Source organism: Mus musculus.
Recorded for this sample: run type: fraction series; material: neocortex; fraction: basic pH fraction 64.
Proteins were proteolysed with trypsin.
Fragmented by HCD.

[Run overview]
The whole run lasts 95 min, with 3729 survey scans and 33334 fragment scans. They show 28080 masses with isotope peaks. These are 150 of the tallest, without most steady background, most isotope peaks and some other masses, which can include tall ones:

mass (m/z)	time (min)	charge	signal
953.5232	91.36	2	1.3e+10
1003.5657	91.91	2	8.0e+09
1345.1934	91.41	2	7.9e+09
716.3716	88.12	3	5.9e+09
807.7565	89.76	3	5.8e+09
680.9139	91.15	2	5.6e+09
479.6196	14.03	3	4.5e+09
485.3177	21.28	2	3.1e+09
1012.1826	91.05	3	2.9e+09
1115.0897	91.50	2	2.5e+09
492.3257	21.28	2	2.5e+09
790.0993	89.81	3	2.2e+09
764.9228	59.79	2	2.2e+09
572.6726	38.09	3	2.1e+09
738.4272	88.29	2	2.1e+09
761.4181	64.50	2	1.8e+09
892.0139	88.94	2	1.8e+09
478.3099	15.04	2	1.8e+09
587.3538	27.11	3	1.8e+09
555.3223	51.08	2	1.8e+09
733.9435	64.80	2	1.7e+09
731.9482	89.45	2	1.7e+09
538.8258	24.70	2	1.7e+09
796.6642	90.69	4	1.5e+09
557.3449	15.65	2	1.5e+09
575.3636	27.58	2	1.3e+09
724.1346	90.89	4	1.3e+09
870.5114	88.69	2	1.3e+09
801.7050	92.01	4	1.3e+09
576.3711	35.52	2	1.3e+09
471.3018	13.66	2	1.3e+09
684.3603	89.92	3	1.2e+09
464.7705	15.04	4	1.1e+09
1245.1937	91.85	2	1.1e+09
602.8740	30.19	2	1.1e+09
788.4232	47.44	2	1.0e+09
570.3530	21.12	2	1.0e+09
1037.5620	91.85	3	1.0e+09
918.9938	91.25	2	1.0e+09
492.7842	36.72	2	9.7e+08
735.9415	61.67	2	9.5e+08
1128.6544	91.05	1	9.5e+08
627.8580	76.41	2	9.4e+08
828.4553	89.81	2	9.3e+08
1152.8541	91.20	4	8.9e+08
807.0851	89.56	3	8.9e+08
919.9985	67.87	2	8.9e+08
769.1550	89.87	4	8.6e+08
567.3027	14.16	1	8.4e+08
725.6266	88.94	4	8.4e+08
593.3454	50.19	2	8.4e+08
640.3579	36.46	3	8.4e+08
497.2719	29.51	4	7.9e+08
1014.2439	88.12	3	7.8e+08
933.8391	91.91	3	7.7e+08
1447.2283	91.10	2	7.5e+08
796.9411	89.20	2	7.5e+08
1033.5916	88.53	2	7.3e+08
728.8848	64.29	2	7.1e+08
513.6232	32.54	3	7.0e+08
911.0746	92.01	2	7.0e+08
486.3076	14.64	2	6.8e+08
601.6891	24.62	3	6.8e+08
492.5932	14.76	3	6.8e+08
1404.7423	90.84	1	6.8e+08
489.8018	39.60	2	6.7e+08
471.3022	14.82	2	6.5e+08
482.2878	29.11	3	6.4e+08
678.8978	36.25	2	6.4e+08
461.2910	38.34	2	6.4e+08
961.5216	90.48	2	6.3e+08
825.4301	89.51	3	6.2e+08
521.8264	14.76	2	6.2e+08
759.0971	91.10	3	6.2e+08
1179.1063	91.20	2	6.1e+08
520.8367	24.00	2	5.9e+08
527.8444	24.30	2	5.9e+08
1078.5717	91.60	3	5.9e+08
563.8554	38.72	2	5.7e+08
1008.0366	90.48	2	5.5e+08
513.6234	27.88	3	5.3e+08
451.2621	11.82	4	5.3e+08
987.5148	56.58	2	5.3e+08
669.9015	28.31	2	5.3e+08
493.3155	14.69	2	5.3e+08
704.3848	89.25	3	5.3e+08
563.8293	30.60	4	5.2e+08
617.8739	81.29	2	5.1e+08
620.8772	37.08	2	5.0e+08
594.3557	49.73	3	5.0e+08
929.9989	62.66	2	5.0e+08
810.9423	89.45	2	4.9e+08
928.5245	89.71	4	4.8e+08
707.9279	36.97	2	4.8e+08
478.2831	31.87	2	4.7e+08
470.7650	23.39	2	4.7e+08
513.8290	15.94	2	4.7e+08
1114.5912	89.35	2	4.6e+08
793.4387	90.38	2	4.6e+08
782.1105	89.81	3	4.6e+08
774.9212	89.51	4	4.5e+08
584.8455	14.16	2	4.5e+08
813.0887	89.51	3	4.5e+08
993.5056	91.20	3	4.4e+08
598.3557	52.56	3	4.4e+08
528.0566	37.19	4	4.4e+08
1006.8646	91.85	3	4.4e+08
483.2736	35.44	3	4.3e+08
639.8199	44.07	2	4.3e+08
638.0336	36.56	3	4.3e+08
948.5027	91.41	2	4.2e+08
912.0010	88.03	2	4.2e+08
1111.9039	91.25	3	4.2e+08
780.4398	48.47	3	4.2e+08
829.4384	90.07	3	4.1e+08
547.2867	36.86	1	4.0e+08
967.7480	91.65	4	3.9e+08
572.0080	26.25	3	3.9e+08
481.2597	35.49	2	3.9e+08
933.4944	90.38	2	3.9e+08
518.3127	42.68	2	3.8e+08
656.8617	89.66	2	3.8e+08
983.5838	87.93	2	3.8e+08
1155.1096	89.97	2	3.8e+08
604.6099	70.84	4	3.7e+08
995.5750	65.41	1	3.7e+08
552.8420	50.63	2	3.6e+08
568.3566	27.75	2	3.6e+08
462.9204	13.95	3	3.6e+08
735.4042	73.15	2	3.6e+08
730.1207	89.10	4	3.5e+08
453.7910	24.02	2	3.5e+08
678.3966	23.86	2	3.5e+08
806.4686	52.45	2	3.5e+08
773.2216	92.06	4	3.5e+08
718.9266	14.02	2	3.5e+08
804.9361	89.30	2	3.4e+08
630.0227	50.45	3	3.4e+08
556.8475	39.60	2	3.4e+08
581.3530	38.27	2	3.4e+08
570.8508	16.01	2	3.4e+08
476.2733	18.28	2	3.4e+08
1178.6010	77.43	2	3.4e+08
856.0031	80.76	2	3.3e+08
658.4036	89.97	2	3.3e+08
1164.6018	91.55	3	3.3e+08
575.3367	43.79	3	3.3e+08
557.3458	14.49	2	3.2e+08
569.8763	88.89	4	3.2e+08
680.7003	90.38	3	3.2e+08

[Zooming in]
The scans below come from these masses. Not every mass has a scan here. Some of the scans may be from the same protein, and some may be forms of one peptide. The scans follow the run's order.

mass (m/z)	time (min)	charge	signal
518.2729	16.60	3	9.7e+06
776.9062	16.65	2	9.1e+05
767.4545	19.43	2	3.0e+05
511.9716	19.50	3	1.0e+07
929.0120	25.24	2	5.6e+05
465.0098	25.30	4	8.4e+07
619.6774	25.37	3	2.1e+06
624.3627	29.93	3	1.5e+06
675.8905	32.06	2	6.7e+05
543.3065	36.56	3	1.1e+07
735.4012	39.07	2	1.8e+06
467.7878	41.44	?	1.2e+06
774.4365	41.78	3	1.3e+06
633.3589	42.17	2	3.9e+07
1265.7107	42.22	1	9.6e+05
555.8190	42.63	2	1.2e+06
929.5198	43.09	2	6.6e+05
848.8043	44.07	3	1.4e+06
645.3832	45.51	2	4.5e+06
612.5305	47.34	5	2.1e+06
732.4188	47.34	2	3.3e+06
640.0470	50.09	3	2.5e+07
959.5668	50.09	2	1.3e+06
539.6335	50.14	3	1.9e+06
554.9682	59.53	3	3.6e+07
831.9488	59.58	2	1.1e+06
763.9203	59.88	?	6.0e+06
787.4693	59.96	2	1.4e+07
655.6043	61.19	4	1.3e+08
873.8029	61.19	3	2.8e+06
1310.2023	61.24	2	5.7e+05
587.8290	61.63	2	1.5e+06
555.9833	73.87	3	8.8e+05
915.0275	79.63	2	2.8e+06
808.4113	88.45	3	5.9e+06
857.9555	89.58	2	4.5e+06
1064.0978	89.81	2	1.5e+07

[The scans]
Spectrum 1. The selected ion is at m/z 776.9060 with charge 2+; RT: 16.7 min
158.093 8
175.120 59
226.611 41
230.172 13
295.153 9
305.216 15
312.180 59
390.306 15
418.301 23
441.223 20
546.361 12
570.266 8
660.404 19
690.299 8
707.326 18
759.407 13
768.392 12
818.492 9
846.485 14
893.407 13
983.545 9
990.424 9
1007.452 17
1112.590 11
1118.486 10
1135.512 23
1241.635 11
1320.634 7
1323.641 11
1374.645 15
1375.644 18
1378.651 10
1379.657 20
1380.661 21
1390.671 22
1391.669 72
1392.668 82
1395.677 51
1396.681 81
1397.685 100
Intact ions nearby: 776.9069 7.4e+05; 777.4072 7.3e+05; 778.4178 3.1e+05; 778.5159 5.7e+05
Potential peptides: {"[TMTpro]-IQNWHEEHR": "99%"}
Source protein: Radixin (Rdx, P26043)
Explained peaks:
- y1-NH3, 158.093
- y1, 175.120
- y2-NH3, 295.153
- tag ion, 305.216
- y2, 312.180
- a1, 390.306
- b1, 418.301
- y3, 441.223
- b2, 546.361
- y4, 570.266
- b3, 660.404
- y5-NH3, 690.299
- y5, 707.326
- parent-NH3^2, 768.392
- a4, 818.492
- b4, 846.485
- y6, 893.407
- b5, 983.545
- y7-NH3, 990.424
- y7, 1007.452
- b6, 1112.590
- y8-NH3, 1118.486
- y8, 1135.512
- b7, 1241.635

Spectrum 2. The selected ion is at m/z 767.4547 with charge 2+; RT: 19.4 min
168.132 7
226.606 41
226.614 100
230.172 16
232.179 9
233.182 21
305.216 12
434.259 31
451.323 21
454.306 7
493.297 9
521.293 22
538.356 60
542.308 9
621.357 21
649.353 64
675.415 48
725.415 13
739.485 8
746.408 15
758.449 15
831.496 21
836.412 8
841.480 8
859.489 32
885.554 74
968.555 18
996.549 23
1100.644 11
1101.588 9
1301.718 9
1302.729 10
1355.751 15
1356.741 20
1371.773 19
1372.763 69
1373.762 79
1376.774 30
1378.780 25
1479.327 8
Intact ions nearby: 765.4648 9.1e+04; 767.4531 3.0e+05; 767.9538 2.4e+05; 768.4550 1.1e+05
Potential peptides: {"[TMTpro]-ESQPLHSK[TMTpro]": "99%"}
Source protein: Signal-induced proliferation-associated 1-like protein 3 (Sipa1l3, G3X9J0)
Explained peaks:
- tag ion, 305.216
- b1, 434.259
- y1, 451.323
- a2, 493.297
- b2, 521.293
- y2, 538.356
- y7-NH3^2, 542.308
- a3, 621.357
- b3, 649.353
- y3, 675.415
- b4, 746.408
- parent-H2O^2, 758.449
- a5, 831.496
- b5-H2O, 841.480
- b5, 859.489
- y5, 885.554
- a6, 968.555
- b6, 996.549
- y7, 1100.644

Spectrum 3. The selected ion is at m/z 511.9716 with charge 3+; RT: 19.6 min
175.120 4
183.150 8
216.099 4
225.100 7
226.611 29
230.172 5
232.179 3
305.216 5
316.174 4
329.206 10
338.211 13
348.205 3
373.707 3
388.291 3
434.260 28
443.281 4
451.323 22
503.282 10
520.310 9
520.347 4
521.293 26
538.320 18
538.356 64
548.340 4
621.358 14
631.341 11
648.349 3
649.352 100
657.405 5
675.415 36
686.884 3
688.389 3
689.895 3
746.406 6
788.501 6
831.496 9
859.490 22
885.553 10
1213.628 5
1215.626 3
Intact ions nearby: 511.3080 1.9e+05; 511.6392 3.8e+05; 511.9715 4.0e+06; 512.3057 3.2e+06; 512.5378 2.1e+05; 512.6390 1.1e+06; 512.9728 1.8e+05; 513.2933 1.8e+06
The same neutral mass as scan 2, in a different charge state and at about the same time. Recurring here: that scan's b2, b3, b4, b5, y1, y2, y3 and y5.
Potential peptides: {"[TMTpro]-ESQPLHSK[TMTpro]": "99%"}
Source protein: Signal-induced proliferation-associated 1-like protein 3 (Sipa1l3, G3X9J0)
Explained peaks:
- int(SQ), 216.099
- int(HS), 225.100
- tag ion, 305.216
- y3-H2O^2, 329.206
- y3^2, 338.211
- int(PLH), 348.205
- b1, 434.260
- y5^2, 443.281
- y1, 451.323
- b2-H2O, 503.282
- y2-H2O, 520.347
- b2, 521.293
- y2, 538.356
- a3, 621.358
- b3-H2O, 631.341
- b3, 649.352
- y3-H2O, 657.405
- y3, 675.415
- b4, 746.406
- y4, 788.501
- a5, 831.496
- b5, 859.490
- y5, 885.553

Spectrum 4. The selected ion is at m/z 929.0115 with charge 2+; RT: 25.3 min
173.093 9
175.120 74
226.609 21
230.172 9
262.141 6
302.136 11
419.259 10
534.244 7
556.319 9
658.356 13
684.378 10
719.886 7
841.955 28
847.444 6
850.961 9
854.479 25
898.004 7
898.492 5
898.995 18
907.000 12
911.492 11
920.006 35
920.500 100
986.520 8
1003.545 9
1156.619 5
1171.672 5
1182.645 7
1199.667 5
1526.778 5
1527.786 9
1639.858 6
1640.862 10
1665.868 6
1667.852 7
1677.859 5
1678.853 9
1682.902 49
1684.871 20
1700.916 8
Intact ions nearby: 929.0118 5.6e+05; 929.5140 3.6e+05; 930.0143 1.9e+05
Potential peptides: {"[TMTpro]-NHQYRPVPTLGDR": "99%"}
Source protein: Glycoprotein m6b (Gpm6b, A2AEG6)
Explained peaks:
- y1, 175.120
- b1, 419.259
- b2, 556.319
- y6, 658.356
- b3, 684.378
- y12^2, 719.886
- b12^2, 841.955
- b4, 847.444
- y8, 854.479
- parent-H2O^2, 920.006
- parent-NH3^2, 920.500
- b5-NH3, 986.520
- b5, 1003.545
- y10-NH3, 1156.619
- a7, 1171.672
- b7-NH3, 1182.645
- b7, 1199.667
- b12-NH3, 1665.868
- b12, 1682.902

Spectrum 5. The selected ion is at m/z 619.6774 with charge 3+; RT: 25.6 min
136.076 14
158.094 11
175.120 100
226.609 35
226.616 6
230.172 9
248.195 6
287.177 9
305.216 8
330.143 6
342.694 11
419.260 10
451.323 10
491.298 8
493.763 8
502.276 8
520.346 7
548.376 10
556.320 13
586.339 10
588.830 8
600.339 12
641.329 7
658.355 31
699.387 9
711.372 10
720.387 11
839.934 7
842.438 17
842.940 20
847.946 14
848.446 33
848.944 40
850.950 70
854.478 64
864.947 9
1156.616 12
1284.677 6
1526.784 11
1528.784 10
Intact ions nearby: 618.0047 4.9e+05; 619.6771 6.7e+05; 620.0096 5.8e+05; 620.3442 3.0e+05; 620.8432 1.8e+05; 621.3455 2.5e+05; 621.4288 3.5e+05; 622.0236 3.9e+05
The same neutral mass as scan 4, in a different charge state and at about the same time. Shared peaks include scan 4's b1, b2, y1, y6 and y8.
Potential peptides: {"[TMTpro]-NHQYRPVPTLGDR": "99%"}
Source protein: Glycoprotein m6b (Gpm6b, A2AEG6)
Explained peaks:
- imm Y, 136.076
- y1-NH3, 158.094
- y1, 175.120
- tag ion, 305.216
- y3-NH3, 330.143
- b3^2, 342.694
- b1, 419.260
- b5-NH3^2, 493.763
- b5^2, 502.276
- b2, 556.320
- b7^2, 600.339
- y6-NH3, 641.329
- y6, 658.355
- b9^2, 699.387
- y12-NH3^2, 711.372
- y8, 854.478
- y10-NH3, 1156.616
- y11-NH3, 1284.677

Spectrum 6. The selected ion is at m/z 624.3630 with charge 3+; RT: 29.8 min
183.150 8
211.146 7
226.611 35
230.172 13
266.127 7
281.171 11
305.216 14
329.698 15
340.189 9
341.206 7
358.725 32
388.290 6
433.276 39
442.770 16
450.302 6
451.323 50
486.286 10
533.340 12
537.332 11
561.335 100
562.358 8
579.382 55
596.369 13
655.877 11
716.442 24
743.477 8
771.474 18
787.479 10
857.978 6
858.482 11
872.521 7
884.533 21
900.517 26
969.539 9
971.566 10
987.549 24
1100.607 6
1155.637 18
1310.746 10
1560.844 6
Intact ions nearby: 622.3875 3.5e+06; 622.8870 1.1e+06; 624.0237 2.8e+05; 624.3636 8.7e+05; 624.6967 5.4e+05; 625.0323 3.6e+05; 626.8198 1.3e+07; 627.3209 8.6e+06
Potential peptides: {"[TMTpro]-QQPLESPAHQK[TMTpro]": "99%"}
Source protein: Calmodulin-regulated spectrin-associated protein 1 (Camsap1, A2AHC3)
Explained peaks:
- int(PL-CO), 183.150
- int(PL), 211.146
- int(HQ), 266.127
- tag ion, 305.216
- int(PLE), 340.189
- y3^2, 358.725
- b1, 433.276
- y5^2, 442.770
- y1, 451.323
- y6^2, 486.286
- a2, 533.340
- b2, 561.335
- y2-NH3, 562.358
- y2, 579.382
- y9^2, 655.877
- y3, 716.442
- a4, 743.477
- b4, 771.474
- y4, 787.479
- a5, 872.521
- y5, 884.533
- b5, 900.517
- b6-H2O, 969.539
- y6, 971.566
- b6, 987.549
- y7, 1100.607
- b8, 1155.637
- y9, 1310.746

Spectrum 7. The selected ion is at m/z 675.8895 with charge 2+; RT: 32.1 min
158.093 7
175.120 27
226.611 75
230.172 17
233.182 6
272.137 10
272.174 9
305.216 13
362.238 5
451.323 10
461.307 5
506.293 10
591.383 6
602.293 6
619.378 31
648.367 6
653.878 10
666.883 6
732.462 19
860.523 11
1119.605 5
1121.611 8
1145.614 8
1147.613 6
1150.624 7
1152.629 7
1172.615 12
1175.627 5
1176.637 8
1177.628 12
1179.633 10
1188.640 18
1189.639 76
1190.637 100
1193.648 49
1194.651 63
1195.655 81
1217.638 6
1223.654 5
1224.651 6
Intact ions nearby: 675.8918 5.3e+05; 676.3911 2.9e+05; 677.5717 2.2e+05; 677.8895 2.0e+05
Potential peptides: {"[TMTpro]-GSGIIQTTNR": "99%"}
Source protein: Tectonic-1 (Tctn1, Q8BZ64)
Explained peaks:
- y1-NH3, 158.093
- y1, 175.120
- y2-NH3, 272.137
- tag ion, 305.216
- b1, 362.238
- b3, 506.293
- a4, 591.383
- y5-NH3, 602.293
- b4, 619.378
- parent-H2O^2, 666.883
- b5, 732.462
- b6, 860.523

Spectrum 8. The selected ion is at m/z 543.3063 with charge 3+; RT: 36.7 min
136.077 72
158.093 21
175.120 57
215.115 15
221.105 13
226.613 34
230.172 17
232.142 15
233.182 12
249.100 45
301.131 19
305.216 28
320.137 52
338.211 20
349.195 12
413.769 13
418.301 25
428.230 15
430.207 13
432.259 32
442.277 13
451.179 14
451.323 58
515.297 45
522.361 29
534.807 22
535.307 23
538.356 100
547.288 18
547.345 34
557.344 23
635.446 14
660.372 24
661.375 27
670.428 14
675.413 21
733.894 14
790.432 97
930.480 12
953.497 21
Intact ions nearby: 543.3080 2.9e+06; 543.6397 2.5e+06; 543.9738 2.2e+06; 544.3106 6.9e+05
Potential peptides: {"[TMTpro]-LEQDYHSK[TMTpro]": "99%"}
Source protein: Regulating synaptic membrane exocytosis protein 2 (Rims2, Q9EQZ7)
Explained peaks:
- imm Y, 136.077
- tag ion, 305.216
- y3^2, 338.211
- b1, 418.301
- y1, 451.323
- y2, 538.356
- b2, 547.345
- b4, 790.432
- b5, 953.497

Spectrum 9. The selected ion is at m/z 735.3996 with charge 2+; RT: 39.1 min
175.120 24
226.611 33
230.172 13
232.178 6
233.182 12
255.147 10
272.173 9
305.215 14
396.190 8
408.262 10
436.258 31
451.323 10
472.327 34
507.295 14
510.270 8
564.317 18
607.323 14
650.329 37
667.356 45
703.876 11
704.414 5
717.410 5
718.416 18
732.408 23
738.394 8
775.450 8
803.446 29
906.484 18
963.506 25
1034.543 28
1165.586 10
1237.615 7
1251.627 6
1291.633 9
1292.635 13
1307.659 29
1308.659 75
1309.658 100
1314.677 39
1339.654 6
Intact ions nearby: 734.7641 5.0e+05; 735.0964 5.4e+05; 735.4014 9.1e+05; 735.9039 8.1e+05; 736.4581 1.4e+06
Potential peptides: {"[TMTpro]-MAGPAAPPGGSPR": "99%"}
Source protein: Voltage-dependent P/Q-type calcium channel subunit alpha-1A (Cacna1a, P97445)
Explained peaks:
- y1, 175.120
- y2-NH3, 255.147
- y2, 272.173
- tag ion, 305.215
- int(PPGGS), 396.190
- a1, 408.262
- b1, 436.258
- b2, 507.295
- b3, 564.317
- y7-NH3, 650.329
- y7, 667.356
- a5, 704.414
- b5, 732.408
- y8, 738.394
- a6, 775.450
- b6, 803.446
- y10, 906.484
- y11, 963.506
- y12, 1034.543

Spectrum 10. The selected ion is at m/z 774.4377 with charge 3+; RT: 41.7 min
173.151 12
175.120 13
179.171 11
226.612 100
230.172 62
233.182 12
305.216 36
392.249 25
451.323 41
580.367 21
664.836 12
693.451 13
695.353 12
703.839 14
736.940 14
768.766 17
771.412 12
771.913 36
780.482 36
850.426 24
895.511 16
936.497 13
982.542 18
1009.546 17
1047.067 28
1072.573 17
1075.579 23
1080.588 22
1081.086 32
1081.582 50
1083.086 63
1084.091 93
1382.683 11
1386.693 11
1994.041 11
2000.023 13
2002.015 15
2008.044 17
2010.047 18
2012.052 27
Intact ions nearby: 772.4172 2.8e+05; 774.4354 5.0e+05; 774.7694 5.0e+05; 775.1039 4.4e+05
Potential peptides: {"[TMTpro]-SSQNEGK[TMTpro]SDSLEK[TMTpro]": "99%"}
Source protein: SH3 and PX domain-containing protein 2A (Sh3pxd2a, O89032)
Explained peaks:
- tag ion, 305.216
- b1, 392.249
- y1, 451.323
- y2, 580.367
- y3, 693.451
- parent-NH3^3, 768.766
- b9^2, 771.412
- y4, 780.482
- b5, 850.426
- y5, 895.511
- y6, 982.542

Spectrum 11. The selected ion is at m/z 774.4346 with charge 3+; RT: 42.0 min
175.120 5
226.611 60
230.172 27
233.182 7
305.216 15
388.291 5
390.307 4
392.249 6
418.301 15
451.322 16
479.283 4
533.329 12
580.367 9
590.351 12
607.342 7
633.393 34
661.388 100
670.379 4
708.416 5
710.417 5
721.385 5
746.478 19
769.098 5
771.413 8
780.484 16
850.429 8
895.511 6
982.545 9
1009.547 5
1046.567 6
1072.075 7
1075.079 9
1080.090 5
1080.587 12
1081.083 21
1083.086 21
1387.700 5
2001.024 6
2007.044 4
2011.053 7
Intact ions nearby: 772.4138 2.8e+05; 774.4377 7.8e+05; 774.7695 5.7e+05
The same precursor as scan 10 and at about the same time. Recurring here: scan 10's b1, b5, b9^2, y1, y2, y4, y5 and y6.
Potential peptides: {"[TMTpro]-SSQNEGK[TMTpro]SDSLEK[TMTpro]": "99%"}
Source protein: SH3 and PX domain-containing protein 2A (Sh3pxd2a, O89032)
Explained peaks:
- tag ion, 305.216
- b1, 392.249
- y1, 451.322
- b2, 479.283
- y2, 580.367
- b3, 607.342
- b7^2, 670.379
- b4, 721.385
- b9^2, 771.413
- y4, 780.484
- b5, 850.429
- y5, 895.511
- y6, 982.545

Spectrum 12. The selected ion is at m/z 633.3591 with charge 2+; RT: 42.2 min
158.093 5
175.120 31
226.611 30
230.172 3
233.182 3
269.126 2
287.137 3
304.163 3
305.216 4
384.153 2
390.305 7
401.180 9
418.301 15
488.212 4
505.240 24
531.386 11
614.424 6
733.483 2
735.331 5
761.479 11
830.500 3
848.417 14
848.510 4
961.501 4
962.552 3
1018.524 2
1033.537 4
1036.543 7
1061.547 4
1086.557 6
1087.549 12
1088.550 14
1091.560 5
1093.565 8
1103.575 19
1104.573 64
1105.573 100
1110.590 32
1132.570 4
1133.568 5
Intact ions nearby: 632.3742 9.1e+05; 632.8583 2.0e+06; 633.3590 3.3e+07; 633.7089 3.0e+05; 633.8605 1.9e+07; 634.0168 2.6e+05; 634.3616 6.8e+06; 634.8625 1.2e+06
Potential peptides: {"[TMTpro]-LLTESNER": "90%", "[TMTpro]-ILTESNER": "10%"}
I/L variants: identical fragment masses.
Source protein: Liprin-alpha-2 (Ppfia2, Q8BSS9) (or a close relative)
Explained peaks for the leading candidate:
- y1-NH3, 158.093
- y1, 175.120
- y2-NH3, 287.137
- y2, 304.163
- tag ion, 305.216
- a1, 390.305
- y3-NH3, 401.180
- b1, 418.301
- y4-NH3, 488.212
- y4, 505.240
- b2, 531.386
- b3-H2O, 614.424
- a4, 733.483
- y6, 735.331
- b4, 761.479
- b5-H2O, 830.500
- y7, 848.417
- b5, 848.510
- b6, 962.552

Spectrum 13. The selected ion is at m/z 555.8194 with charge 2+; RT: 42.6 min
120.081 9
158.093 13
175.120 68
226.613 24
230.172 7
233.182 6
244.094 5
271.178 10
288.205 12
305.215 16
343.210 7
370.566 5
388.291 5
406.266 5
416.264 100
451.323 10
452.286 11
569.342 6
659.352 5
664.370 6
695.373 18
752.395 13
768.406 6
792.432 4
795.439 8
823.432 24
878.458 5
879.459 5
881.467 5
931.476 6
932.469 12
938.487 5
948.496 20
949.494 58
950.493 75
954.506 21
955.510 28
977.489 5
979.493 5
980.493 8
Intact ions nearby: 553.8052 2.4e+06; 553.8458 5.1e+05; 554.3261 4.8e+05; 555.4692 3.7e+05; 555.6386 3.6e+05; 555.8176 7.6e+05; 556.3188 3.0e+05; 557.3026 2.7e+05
Potential peptides: {"[TMTpro]-FQDGAIR": "98%"}
Source protein: Nucleolar protein 6 (Nol6, Q8R5K4)
Explained peaks:
- imm F, 120.081
- y1-NH3, 158.093
- y1, 175.120
- int(QD), 244.094
- y2-NH3, 271.178
- y2, 288.205
- tag ion, 305.215
- y4, 416.264
- b1, 452.286
- y6, 659.352
- b3, 695.373
- b4, 752.395
- a5, 795.439
- b5, 823.432

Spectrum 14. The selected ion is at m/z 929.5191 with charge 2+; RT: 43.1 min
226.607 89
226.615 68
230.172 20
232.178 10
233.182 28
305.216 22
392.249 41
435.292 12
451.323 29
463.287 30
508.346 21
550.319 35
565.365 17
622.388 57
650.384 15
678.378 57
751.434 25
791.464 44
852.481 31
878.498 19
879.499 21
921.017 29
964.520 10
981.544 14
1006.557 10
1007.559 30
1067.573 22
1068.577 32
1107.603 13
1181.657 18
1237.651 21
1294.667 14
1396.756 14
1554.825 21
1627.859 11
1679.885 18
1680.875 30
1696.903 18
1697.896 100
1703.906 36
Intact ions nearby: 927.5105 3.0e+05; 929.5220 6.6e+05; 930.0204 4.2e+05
Potential peptides: {"[TMTpro]-SASQLSQTEGGGK[TMTpro]": "99%"}
Source protein: Regulating synaptic membrane exocytosis protein 2 (Rims2, Q9EQZ7)
Explained peaks:
- tag ion, 305.216
- b1, 392.249
- a2, 435.292
- y1, 451.323
- b2, 463.287
- y2, 508.346
- b3, 550.319
- y3, 565.365
- y4, 622.388
- a4, 650.384
- b4, 678.378
- y5, 751.434
- b5, 791.464
- y6, 852.481
- b6, 878.498
- b6 iso1, 879.499
- b7, 1006.557
- y8, 1067.573
- b8, 1107.603

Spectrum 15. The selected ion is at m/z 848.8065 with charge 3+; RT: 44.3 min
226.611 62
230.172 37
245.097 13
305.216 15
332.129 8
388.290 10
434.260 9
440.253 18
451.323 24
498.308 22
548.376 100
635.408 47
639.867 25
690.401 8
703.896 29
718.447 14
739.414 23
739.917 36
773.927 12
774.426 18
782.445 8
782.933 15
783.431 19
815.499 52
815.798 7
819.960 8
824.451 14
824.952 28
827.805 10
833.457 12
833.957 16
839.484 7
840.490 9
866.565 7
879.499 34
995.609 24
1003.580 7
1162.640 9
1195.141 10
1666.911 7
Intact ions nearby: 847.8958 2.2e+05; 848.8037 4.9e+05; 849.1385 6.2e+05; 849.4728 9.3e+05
Potential peptides: {"[TMTpro]-EK[TMTpro]EPGEQASTPM[Oxidation]SPK[TMTpro]": "99%"}
Source protein: Huntingtin (Htt, P42859)
Explained peaks:
- int(PM[Oxidation]), 245.097
- tag ion, 305.216
- int(PM[Oxidation]S), 332.129
- b1, 434.260
- y5^2, 440.253
- y1, 451.323
- b3^2, 498.308
- y2, 548.376
- y3, 635.408
- b6^2, 639.867
- b7^2, 703.896
- y4-CH4SO, 718.447
- b8^2, 739.414
- b8^2 iso1, 739.917
- b9-H2O^2, 773.927
- b9-H2O^2 iso1, 774.426
- y4, 782.445
- b9^2, 782.933
- b9^2 iso1, 783.431
- y5-CH4SO, 815.499
- b10-H2O^2, 824.451
- b10-H2O^2 iso1, 824.952
- b10^2, 833.457
- b10^2 iso1, 833.957
- b2, 866.565
- y5, 879.499
- b3, 995.609
- y7-CH4SO, 1003.580

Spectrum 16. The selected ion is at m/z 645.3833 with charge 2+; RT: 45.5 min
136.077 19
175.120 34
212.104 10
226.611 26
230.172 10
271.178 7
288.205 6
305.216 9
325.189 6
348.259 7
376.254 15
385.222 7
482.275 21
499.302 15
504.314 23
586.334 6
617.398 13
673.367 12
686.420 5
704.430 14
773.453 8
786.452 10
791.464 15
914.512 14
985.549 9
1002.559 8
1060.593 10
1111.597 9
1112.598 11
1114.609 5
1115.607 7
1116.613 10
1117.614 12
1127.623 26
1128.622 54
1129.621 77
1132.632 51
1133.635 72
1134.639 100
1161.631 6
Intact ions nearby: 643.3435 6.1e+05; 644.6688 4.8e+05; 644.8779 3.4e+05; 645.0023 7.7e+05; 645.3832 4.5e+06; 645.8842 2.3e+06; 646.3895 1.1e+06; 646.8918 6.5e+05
Potential peptides: {"[TMTpro]-AQISSPNLR": "99%"}
Source protein: SH3 and PX domain-containing protein 2A (Sh3pxd2a, O89032)
Explained peaks:
- y1, 175.120
- y2-NH3, 271.178
- y2, 288.205
- tag ion, 305.216
- int(PNL), 325.189
- a1, 348.259
- b1, 376.254
- y3-NH3, 385.222
- y4-NH3, 482.275
- y4, 499.302
- b2, 504.314
- y5, 586.334
- b3, 617.398
- y6, 673.367
- b4-H2O, 686.420
- b4, 704.430
- b5-H2O, 773.453
- y7, 786.452
- b5, 791.464
- y8, 914.512
- b7, 1002.559

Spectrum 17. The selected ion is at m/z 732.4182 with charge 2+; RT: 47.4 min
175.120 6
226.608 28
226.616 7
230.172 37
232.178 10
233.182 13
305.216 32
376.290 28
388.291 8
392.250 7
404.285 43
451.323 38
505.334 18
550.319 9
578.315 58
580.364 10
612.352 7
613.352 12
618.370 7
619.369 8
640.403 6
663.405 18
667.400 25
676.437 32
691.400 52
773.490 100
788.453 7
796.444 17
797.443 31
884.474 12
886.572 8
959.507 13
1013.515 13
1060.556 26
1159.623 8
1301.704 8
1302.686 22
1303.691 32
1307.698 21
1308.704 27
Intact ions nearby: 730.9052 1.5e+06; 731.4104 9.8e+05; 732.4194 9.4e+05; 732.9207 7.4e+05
Potential peptides: {"[TMTpro]-VTYESEK[TMTpro]": "99%"}
Source protein: Intermembrane lipid transfer protein VPS13A (Vps13a, Q5H8C4)
Explained peaks:
- tag ion, 305.216
- a1, 376.290
- b1, 404.285
- y1, 451.323
- b2, 505.334
- y2, 580.364
- a3, 640.403
- y3, 667.400
- y4, 796.444
- b4, 797.443
- b5, 884.474
- y5, 959.507
- b6, 1013.515
- y6, 1060.556
Apparently also in the isolation window: [TMTpro]-SGELPPQK[TMTpro], charge 2, m/z 732.44; its peaks: b3 578.315, y3 676.437, b4 691.400, y4 773.490, b5 788.453, y5 886.572

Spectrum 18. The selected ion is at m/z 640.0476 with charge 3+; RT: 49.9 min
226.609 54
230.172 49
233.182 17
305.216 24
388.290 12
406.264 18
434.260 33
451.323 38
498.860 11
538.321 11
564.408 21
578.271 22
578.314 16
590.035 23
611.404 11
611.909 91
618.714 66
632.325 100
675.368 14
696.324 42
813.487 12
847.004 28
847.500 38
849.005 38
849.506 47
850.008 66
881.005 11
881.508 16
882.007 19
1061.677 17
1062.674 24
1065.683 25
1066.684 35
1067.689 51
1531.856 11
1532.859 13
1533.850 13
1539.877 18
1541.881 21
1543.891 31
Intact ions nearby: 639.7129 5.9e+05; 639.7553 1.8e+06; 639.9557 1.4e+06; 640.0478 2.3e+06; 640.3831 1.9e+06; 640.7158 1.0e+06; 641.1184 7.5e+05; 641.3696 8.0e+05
Potential peptides: {"[TMTpro]-EM[Oxidation]DPEK[TMTpro]LK[TMTpro]": "99%"}
Source protein: Auxilin (Dnajc6, Q80TZ3)
Explained peaks:
- tag ion, 305.216
- a1, 406.264
- b1, 434.260
- y1, 451.323
- y3^2, 498.860
- y2, 564.408
- y5^2, 611.909
- parent-CH4SO^3, 618.714
- b3-CH4SO, 632.325
- b3, 696.324

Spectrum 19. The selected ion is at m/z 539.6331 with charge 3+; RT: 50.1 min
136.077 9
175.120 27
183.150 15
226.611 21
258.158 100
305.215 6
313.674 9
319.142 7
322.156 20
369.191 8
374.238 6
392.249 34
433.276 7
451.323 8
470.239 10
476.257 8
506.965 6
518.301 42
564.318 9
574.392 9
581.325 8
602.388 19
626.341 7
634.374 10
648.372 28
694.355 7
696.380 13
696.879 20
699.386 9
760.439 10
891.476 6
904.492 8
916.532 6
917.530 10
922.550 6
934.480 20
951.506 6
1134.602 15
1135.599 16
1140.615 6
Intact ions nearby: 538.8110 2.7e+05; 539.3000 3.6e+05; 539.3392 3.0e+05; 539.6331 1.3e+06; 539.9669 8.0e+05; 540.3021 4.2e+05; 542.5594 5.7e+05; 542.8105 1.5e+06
Potential peptides: {"[TMTpro]-SPIPLDRPDM[Oxidation]R": "55%"}
Source protein: Regulating synaptic membrane exocytosis protein 2 (Rims2, Q9EQZ7), if the peptide is right
Explained peaks:
- y1, 175.120
- y2-CH4SO, 258.158
- tag ion, 305.215
- y2, 322.156
- int(DRP), 369.191
- b1, 392.249
- y4-CH4SO, 470.239
- parent-CH4SO^3, 518.301
- a3, 574.392
- b3, 602.388
- y5-CH4SO, 626.341
- b9^2, 648.372
- int(PLDRPD), 694.355
- y8-CH4SO, 951.506

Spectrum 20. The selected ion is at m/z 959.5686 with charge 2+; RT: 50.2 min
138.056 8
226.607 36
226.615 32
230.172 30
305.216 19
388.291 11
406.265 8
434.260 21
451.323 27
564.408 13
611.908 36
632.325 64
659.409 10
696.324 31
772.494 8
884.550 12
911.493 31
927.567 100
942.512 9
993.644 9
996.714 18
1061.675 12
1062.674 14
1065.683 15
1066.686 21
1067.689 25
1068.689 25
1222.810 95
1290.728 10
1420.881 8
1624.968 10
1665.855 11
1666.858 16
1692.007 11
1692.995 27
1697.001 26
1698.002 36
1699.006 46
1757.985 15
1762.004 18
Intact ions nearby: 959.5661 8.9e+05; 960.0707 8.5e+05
The same neutral mass as scan 18, at another charge and at about the same time. Shared peaks include that scan's b1, b3, y1, y2 and y5^2.
Potential peptides: {"[TMTpro]-EM[Oxidation]DPEK[TMTpro]LK[TMTpro]": "99%"}
Source protein: Auxilin (Dnajc6, Q80TZ3)
Explained peaks:
- tag ion, 305.216
- a1, 406.265
- b1, 434.260
- y1, 451.323
- y2, 564.408
- y5^2, 611.908
- b3-CH4SO, 632.325
- int(PEK[TMTpro]), 659.409
- b3, 696.324
- int(PEK[TMTpro]L), 772.494
- parent-CH4SO^2, 927.567
- y3, 996.714
- y5, 1222.810
- b6-CH4SO, 1290.728
- y7-CH4SO, 1420.881

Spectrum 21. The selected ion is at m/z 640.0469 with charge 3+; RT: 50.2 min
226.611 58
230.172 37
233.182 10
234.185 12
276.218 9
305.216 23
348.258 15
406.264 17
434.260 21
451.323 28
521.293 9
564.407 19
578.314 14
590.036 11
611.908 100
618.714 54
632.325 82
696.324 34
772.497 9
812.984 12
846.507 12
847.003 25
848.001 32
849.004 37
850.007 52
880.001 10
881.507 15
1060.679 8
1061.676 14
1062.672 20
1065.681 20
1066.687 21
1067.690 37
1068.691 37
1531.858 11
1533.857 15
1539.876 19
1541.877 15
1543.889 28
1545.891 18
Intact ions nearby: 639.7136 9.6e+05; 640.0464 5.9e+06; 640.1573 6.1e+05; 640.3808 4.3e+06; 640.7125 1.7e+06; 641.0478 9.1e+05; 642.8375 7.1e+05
Same precursor as scan 18 and at about the same time. Recurring here: scan 18's b1, b3, y1, y2 and y5^2.
Potential peptides: {"[TMTpro]-EM[Oxidation]DPEK[TMTpro]LK[TMTpro]": "99%"}
Source protein: Auxilin (Dnajc6, Q80TZ3)
Explained peaks:
- tag ion, 305.216
- a1, 406.264
- b1, 434.260
- y1, 451.323
- y2, 564.407
- y5^2, 611.908
- parent-CH4SO^3, 618.714
- b3-CH4SO, 632.325
- b3, 696.324
- int(PEK[TMTpro]L), 772.497

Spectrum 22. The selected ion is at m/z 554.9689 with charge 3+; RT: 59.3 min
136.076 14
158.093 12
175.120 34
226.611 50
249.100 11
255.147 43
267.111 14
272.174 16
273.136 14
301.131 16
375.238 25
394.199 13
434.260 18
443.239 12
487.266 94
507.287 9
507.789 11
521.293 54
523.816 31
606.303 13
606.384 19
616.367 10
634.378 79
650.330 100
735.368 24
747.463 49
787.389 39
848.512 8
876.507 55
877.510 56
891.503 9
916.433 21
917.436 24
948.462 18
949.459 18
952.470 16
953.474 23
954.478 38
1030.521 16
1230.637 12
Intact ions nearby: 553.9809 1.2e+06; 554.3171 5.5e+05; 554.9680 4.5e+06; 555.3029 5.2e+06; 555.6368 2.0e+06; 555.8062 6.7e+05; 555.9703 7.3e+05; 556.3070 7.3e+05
Potential peptides: {"[TMTpro]-ESLLEHYGGTPR": "99%"}
Source protein: Nidogen-2 (Nid2, O88322)
Explained peaks:
- imm Y, 136.076
- y1-NH3, 158.093
- y1, 175.120
- int(EH-H2O), 249.100
- y2-NH3, 255.147
- int(EH), 267.111
- y2, 272.174
- int(HY-CO), 273.136
- int(HY), 301.131
- y7^2, 394.199
- b1, 434.260
- y5, 487.266
- b6^2, 507.287
- b6^2 iso1, 507.789
- b2, 521.293
- a3, 606.384
- b3-H2O, 616.367
- b3, 634.378
- y6, 650.330
- b4, 747.463
- y7, 787.389
- a5, 848.512
- b5, 876.507
- b5 iso1, 877.510
- y8, 916.433

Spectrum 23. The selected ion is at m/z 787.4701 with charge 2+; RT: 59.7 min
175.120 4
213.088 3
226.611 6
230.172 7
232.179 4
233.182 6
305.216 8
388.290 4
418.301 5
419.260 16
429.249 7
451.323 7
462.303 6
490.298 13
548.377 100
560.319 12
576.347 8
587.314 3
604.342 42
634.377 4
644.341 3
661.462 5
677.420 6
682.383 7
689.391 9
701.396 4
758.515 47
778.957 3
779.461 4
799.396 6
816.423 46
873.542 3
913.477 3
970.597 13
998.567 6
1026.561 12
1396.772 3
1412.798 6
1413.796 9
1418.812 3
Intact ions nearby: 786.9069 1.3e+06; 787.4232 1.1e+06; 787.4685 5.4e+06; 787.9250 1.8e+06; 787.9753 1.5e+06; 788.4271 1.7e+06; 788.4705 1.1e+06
Potential peptides: {"[TMTpro]-NANPDPLPK[TMTpro]": "99%"}
Source protein: Voltage-dependent P/Q-type calcium channel subunit alpha-1A (Cacna1a, P97445)
Explained peaks:
- int(PD), 213.088
- tag ion, 305.216
- b1, 419.260
- y1, 451.323
- a2, 462.303
- b2, 490.298
- y2, 548.377
- a3, 576.347
- b3-NH3, 587.314
- b3, 604.342
- y3, 661.462
- b4, 701.396
- y4, 758.515
- parent-NH3^2, 778.957
- parent-NH3^2 iso1, 779.461
- b5-NH3, 799.396
- b5, 816.423
- y5, 873.542
- b6, 913.477
- y6, 970.597
- a7, 998.567
- b7, 1026.561

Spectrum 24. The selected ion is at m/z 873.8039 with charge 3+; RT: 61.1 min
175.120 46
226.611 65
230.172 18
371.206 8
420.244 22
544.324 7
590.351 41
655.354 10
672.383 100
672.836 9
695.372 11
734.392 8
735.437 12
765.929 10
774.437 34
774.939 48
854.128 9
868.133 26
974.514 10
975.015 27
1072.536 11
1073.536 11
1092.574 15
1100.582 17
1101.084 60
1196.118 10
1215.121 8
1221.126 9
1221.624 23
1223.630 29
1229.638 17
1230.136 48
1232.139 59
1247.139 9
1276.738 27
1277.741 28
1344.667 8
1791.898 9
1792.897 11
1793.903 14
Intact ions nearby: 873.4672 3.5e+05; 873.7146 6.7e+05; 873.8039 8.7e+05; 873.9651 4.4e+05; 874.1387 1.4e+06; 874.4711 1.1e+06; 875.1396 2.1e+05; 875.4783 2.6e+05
Potential peptides: {"[TMTpro]-DFQYVDRDGK[TMTpro]DQGVNVR": "90%"}
Source protein: Epsin-1 (Epn1, Q80VP1)
Explained peaks:
- y1, 175.120
- y3-NH3, 371.206
- b1, 420.244
- y5, 544.324
- y6-NH3, 655.354
- y6, 672.383
- b3, 695.372
- y11-NH3^2, 765.929
- y11^2, 774.437
- y11^2 iso1, 774.939
- parent-NH3^3, 868.133
- b11^2, 974.514
- b6, 1072.536
- b6 iso1, 1073.536
- y16^2, 1100.582
- y9, 1276.738
- y9 iso1, 1277.741

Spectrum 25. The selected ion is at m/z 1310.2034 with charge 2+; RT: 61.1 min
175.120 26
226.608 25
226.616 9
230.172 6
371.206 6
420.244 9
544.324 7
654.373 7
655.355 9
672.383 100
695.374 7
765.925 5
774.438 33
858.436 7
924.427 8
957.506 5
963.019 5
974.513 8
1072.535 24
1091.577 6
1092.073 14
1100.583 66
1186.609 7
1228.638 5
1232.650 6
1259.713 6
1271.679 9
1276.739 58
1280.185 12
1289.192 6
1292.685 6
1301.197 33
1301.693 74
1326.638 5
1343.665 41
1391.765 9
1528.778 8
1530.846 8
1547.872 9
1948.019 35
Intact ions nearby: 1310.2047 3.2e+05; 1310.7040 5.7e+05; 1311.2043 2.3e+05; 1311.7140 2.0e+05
Same neutral mass as scan 24, at another charge and at about the same time. The peaks in common include that scan's b6, b11^2, y1, y5, y6, y9, y11^2 and y16^2.
Potential peptides: {"[TMTpro]-DFQYVDRDGK[TMTpro]DQGVNVR": "99%"}
Source protein: Epsin-1 (Epn1, Q80VP1)
Explained peaks:
- y1, 175.120
- y3-NH3, 371.206
- b1, 420.244
- y5, 544.324
- y6-NH3, 655.355
- y6, 672.383
- b3, 695.374
- y11-NH3^2, 765.925
- y11^2, 774.438
- b4, 858.436
- b5, 957.506
- y14^2, 963.019
- b11^2, 974.513
- b6, 1072.535
- y16-H2O^2, 1091.577
- y16-NH3^2, 1092.073
- y16^2, 1100.583
- b7, 1228.638
- y9-NH3, 1259.713
- y9, 1276.739
- parent-H2O^2, 1301.197
- parent-NH3^2, 1301.693
- b8-NH3, 1326.638
- b8, 1343.665
- y10, 1391.765
- y11-NH3, 1530.846
- y11, 1547.872
- b11, 1948.019

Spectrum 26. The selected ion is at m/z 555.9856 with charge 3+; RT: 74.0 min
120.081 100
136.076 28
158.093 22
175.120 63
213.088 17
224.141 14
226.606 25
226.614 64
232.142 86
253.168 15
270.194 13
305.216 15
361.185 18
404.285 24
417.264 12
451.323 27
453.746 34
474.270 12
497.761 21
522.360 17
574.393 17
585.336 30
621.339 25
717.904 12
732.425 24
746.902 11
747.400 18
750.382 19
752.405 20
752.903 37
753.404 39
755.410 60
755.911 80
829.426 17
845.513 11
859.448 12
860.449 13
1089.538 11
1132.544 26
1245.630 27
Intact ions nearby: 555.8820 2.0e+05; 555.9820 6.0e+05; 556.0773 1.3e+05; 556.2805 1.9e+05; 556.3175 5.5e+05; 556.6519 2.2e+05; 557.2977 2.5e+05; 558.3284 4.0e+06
Potential peptides: {"[TMTpro]-VLGADREFIEGR": "99%"}
Source protein: Sorting nexin-8 (Snx8, Q8CFD4)
Explained peaks:
- imm F, 120.081
- y1-NH3, 158.093
- y1, 175.120
- y2, 232.142
- tag ion, 305.216
- y3, 361.185
- b1, 404.285
- y7^2, 453.746
- y4, 474.270
- b3, 574.393
- y5, 621.339
- b10^2, 717.904
- y6, 750.382
- y10-NH3, 1132.544
- y11-NH3, 1245.630

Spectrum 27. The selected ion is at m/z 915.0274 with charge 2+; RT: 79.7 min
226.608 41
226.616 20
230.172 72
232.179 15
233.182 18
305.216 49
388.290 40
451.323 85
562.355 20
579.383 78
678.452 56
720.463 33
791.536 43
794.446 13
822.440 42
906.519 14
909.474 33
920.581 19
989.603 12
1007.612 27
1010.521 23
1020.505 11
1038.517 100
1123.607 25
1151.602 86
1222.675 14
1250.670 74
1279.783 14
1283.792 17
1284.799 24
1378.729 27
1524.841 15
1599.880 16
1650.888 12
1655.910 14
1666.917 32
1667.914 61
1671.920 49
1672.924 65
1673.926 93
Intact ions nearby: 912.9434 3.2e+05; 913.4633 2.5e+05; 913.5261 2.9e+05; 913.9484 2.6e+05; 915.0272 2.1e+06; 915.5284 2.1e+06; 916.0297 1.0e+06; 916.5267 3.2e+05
Potential peptides: {"[Acetyl]-TMDK[TMTpro]SELVQK[TMTpro]": "99%"}
Source protein: 14-3-3 protein beta/alpha (Ywhab, Q9CQV8)
Explained peaks:
- tag ion, 305.216
- y1, 451.323
- y2-NH3, 562.355
- y2, 579.383
- y3, 678.452
- y7^2, 720.463
- y4, 791.536
- a4, 794.446
- b4, 822.440
- parent-NH3^2, 906.519
- b5, 909.474
- y5, 920.581
- y6-H2O, 989.603
- y6, 1007.612
- a6, 1010.521
- b6-H2O, 1020.505
- b6, 1038.517
- a7, 1123.607
- b7, 1151.602
- a8, 1222.675
- b8, 1250.670
- b9, 1378.729

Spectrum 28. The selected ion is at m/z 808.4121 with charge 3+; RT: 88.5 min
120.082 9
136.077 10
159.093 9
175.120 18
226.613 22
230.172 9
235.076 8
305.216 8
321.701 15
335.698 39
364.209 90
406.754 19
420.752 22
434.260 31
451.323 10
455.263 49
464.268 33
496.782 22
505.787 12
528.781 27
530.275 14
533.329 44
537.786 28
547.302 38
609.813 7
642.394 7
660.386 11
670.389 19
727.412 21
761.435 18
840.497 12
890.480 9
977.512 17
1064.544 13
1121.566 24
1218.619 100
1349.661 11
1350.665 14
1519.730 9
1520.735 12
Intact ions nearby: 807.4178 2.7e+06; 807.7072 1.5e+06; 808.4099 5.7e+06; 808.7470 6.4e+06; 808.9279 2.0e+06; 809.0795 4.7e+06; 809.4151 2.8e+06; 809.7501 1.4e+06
Potential peptides: {"[TMTpro]-EVHGISM[Oxidation]MPGSSETLPAGFR": "98%"}
Source protein: Liprin-alpha-2 (Ppfia2, Q8BSS9)
Explained peaks:
- imm F, 120.082
- y1, 175.120
- int(SM[Oxidation]), 235.076
- tag ion, 305.216
- b3^2, 335.698
- b4^2, 364.209
- b5^2, 420.752
- b1, 434.260
- b6-H2O^2, 455.263
- b6^2, 464.268
- b7-H2O^2, 528.781
- y5-NH3, 530.275
- b2, 533.329
- b7^2, 537.786
- y5, 547.302
- y12^2, 609.813
- a3, 642.394
- y6, 660.386
- b3, 670.389
- b4, 727.412
- y7, 761.435
- b5, 840.497
- y8, 890.480
- y9, 977.512
- y10, 1064.544
- y11, 1121.566
- y12, 1218.619
- y13, 1349.661
- y13 iso1, 1350.665
- y15-CH4SO, 1519.730
- y15-CH4SO iso1, 1520.735

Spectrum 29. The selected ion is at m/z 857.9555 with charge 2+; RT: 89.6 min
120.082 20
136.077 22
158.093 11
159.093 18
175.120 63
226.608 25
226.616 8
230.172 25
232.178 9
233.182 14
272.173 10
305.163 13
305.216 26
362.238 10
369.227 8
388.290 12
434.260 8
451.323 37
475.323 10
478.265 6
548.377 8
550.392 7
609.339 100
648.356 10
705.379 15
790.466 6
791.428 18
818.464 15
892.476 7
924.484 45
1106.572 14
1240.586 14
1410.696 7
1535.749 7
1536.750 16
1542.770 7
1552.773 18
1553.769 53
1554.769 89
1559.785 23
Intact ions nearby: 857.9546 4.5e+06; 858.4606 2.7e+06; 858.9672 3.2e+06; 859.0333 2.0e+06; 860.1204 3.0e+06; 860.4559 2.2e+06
Potential peptides: {"[TMTpro]-GLGSGDTVDSSIFR": "90%"}
Source protein: Signal-induced proliferation-associated 1-like protein 3 (Sipa1l3, G3X9J0)
Explained peaks:
- imm F, 120.082
- y1-NH3, 158.093
- y1, 175.120
- y2-NH3, 305.163
- tag ion, 305.216
- b1, 362.238
- b2, 475.323
- y5, 609.339
- b6, 791.428
- b7, 892.476
- y8, 924.484
- b9, 1106.572
- y12, 1240.586

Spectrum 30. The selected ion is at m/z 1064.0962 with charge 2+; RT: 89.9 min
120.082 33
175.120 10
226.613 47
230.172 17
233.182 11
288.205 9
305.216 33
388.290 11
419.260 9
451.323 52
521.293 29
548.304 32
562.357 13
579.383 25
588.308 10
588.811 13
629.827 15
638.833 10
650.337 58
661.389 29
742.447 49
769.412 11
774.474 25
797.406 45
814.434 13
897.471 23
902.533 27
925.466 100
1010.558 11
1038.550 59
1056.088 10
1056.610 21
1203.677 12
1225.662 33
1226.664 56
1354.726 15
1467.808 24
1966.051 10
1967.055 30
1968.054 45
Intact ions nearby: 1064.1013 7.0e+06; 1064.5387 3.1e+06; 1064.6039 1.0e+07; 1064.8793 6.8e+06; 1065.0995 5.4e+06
Potential peptides: {"[TMTpro]-NEILQPSLQGPQTELR": "99%"}
Source protein: Kelch-like protein 22 (Klhl22, Q99JN2)
Explained peaks:
- y1, 175.120
- y2, 288.205
- tag ion, 305.216
- b1, 419.260
- y9^2, 521.293
- b2, 548.304
- b3, 661.389
- b4, 774.474
- b5, 902.533
- y11, 1225.662

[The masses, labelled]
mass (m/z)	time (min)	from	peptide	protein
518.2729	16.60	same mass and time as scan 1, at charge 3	[TMTpro]-IQNWHEEHR	Rdx
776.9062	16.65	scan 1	[TMTpro]-IQNWHEEHR	Rdx
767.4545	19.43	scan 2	[TMTpro]-ESQPLHSK[TMTpro]	Sipa1l3
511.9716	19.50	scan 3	[TMTpro]-ESQPLHSK[TMTpro]	Sipa1l3
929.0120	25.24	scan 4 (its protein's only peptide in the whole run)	[TMTpro]-NHQYRPVPTLGDR	Gpm6b (rests on one peptide)
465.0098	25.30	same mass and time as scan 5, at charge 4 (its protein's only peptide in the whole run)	[TMTpro]-NHQYRPVPTLGDR	Gpm6b (rests on one peptide)
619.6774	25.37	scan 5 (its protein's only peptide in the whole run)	[TMTpro]-NHQYRPVPTLGDR	Gpm6b (rests on one peptide)
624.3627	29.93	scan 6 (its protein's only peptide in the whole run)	[TMTpro]-QQPLESPAHQK[TMTpro]	Camsap1 (rests on one peptide)
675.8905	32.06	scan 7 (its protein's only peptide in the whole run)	[TMTpro]-GSGIIQTTNR	Tctn1 (rests on one peptide)
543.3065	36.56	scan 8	[TMTpro]-LEQDYHSK[TMTpro]	Rims2
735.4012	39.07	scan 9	[TMTpro]-MAGPAAPPGGSPR	Cacna1a
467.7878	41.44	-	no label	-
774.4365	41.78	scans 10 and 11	[TMTpro]-SSQNEGK[TMTpro]SDSLEK[TMTpro]	Sh3pxd2a
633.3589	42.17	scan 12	[TMTpro]-LLTESNER	Ppfia2 (or a close relative)
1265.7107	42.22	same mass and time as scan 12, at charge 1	[TMTpro]-LLTESNER	Ppfia2 (or a close relative)
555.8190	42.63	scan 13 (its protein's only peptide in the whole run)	[TMTpro]-FQDGAIR	Nol6 (rests on one peptide)
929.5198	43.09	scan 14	[TMTpro]-SASQLSQTEGGGK[TMTpro]	Rims2
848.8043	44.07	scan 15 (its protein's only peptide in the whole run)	[TMTpro]-EK[TMTpro]EPGEQASTPM[Oxidation]SPK[TMTpro]	Htt (rests on one peptide)
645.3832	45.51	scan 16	[TMTpro]-AQISSPNLR	Sh3pxd2a
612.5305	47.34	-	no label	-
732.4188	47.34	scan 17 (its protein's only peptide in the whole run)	[TMTpro]-VTYESEK[TMTpro]	Vps13a (rests on one peptide)
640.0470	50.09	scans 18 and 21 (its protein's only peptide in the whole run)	[TMTpro]-EM[Oxidation]DPEK[TMTpro]LK[TMTpro]	Dnajc6 (rests on one peptide)
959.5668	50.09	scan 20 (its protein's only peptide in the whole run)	[TMTpro]-EM[Oxidation]DPEK[TMTpro]LK[TMTpro]	Dnajc6 (rests on one peptide)
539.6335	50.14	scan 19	[TMTpro]-SPIPLDRPDM[Oxidation]R (uncertain)	Rims2, if the peptide is right
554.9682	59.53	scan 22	[TMTpro]-ESLLEHYGGTPR	Nid2
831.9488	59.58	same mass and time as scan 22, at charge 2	[TMTpro]-ESLLEHYGGTPR	Nid2
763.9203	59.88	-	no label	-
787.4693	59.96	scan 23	[TMTpro]-NANPDPLPK[TMTpro]	Cacna1a
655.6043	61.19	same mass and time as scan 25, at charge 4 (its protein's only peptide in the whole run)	[TMTpro]-DFQYVDRDGK[TMTpro]DQGVNVR	Epn1 (rests on one peptide)
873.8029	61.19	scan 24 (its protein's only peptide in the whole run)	[TMTpro]-DFQYVDRDGK[TMTpro]DQGVNVR	Epn1 (rests on one peptide)
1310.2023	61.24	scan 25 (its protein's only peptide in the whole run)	[TMTpro]-DFQYVDRDGK[TMTpro]DQGVNVR	Epn1 (rests on one peptide)
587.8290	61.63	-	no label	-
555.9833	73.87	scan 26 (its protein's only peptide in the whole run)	[TMTpro]-VLGADREFIEGR	Snx8 (rests on one peptide)
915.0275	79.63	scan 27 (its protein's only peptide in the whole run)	[Acetyl]-TMDK[TMTpro]SELVQK[TMTpro]	Ywhab (rests on one peptide)
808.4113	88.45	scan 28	[TMTpro]-EVHGISM[Oxidation]MPGSSETLPAGFR	Ppfia2
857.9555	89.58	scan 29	[TMTpro]-GLGSGDTVDSSIFR	Sipa1l3
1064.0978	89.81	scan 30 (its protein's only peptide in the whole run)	[TMTpro]-NEILQPSLQGPQTELR	Klhl22 (rests on one peptide)

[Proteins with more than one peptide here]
- Scans 2, 3 and 29: 2 peptides of Signal-induced proliferation-associated 1-like protein 3 (Sipa1l3, G3X9J0). These scans cover residues 283-296 and 1118-1125 of its 1776 residues.
- Scans 8 and 14: 2 peptides of Regulating synaptic membrane exocytosis protein 2 (Rims2, Q9EQZ7). These scans cover residues 1147-1154 and 1285-1297 of its 1530 residues. Scan 19 may belong here too.
- Scans 9 and 23: 2 peptides of Voltage-dependent P/Q-type calcium channel subunit alpha-1A (Cacna1a, P97445). These scans cover residues 1140-1148 and 2263-2275 of its 2368 residues.
- Scans 10, 11 and 16: 2 peptides of SH3 and PX domain-containing protein 2A (Sh3pxd2a, O89032). These scans cover residues 416-424 and 907-919 of its 1124 residues.
- Scans 12 and 28: 2 peptides of Liprin-alpha-2 (Ppfia2, Q8BSS9). These scans cover residues 472-479 and 1205-1224 of its 1257 residues. 1 of the peptides could also come from a close relative.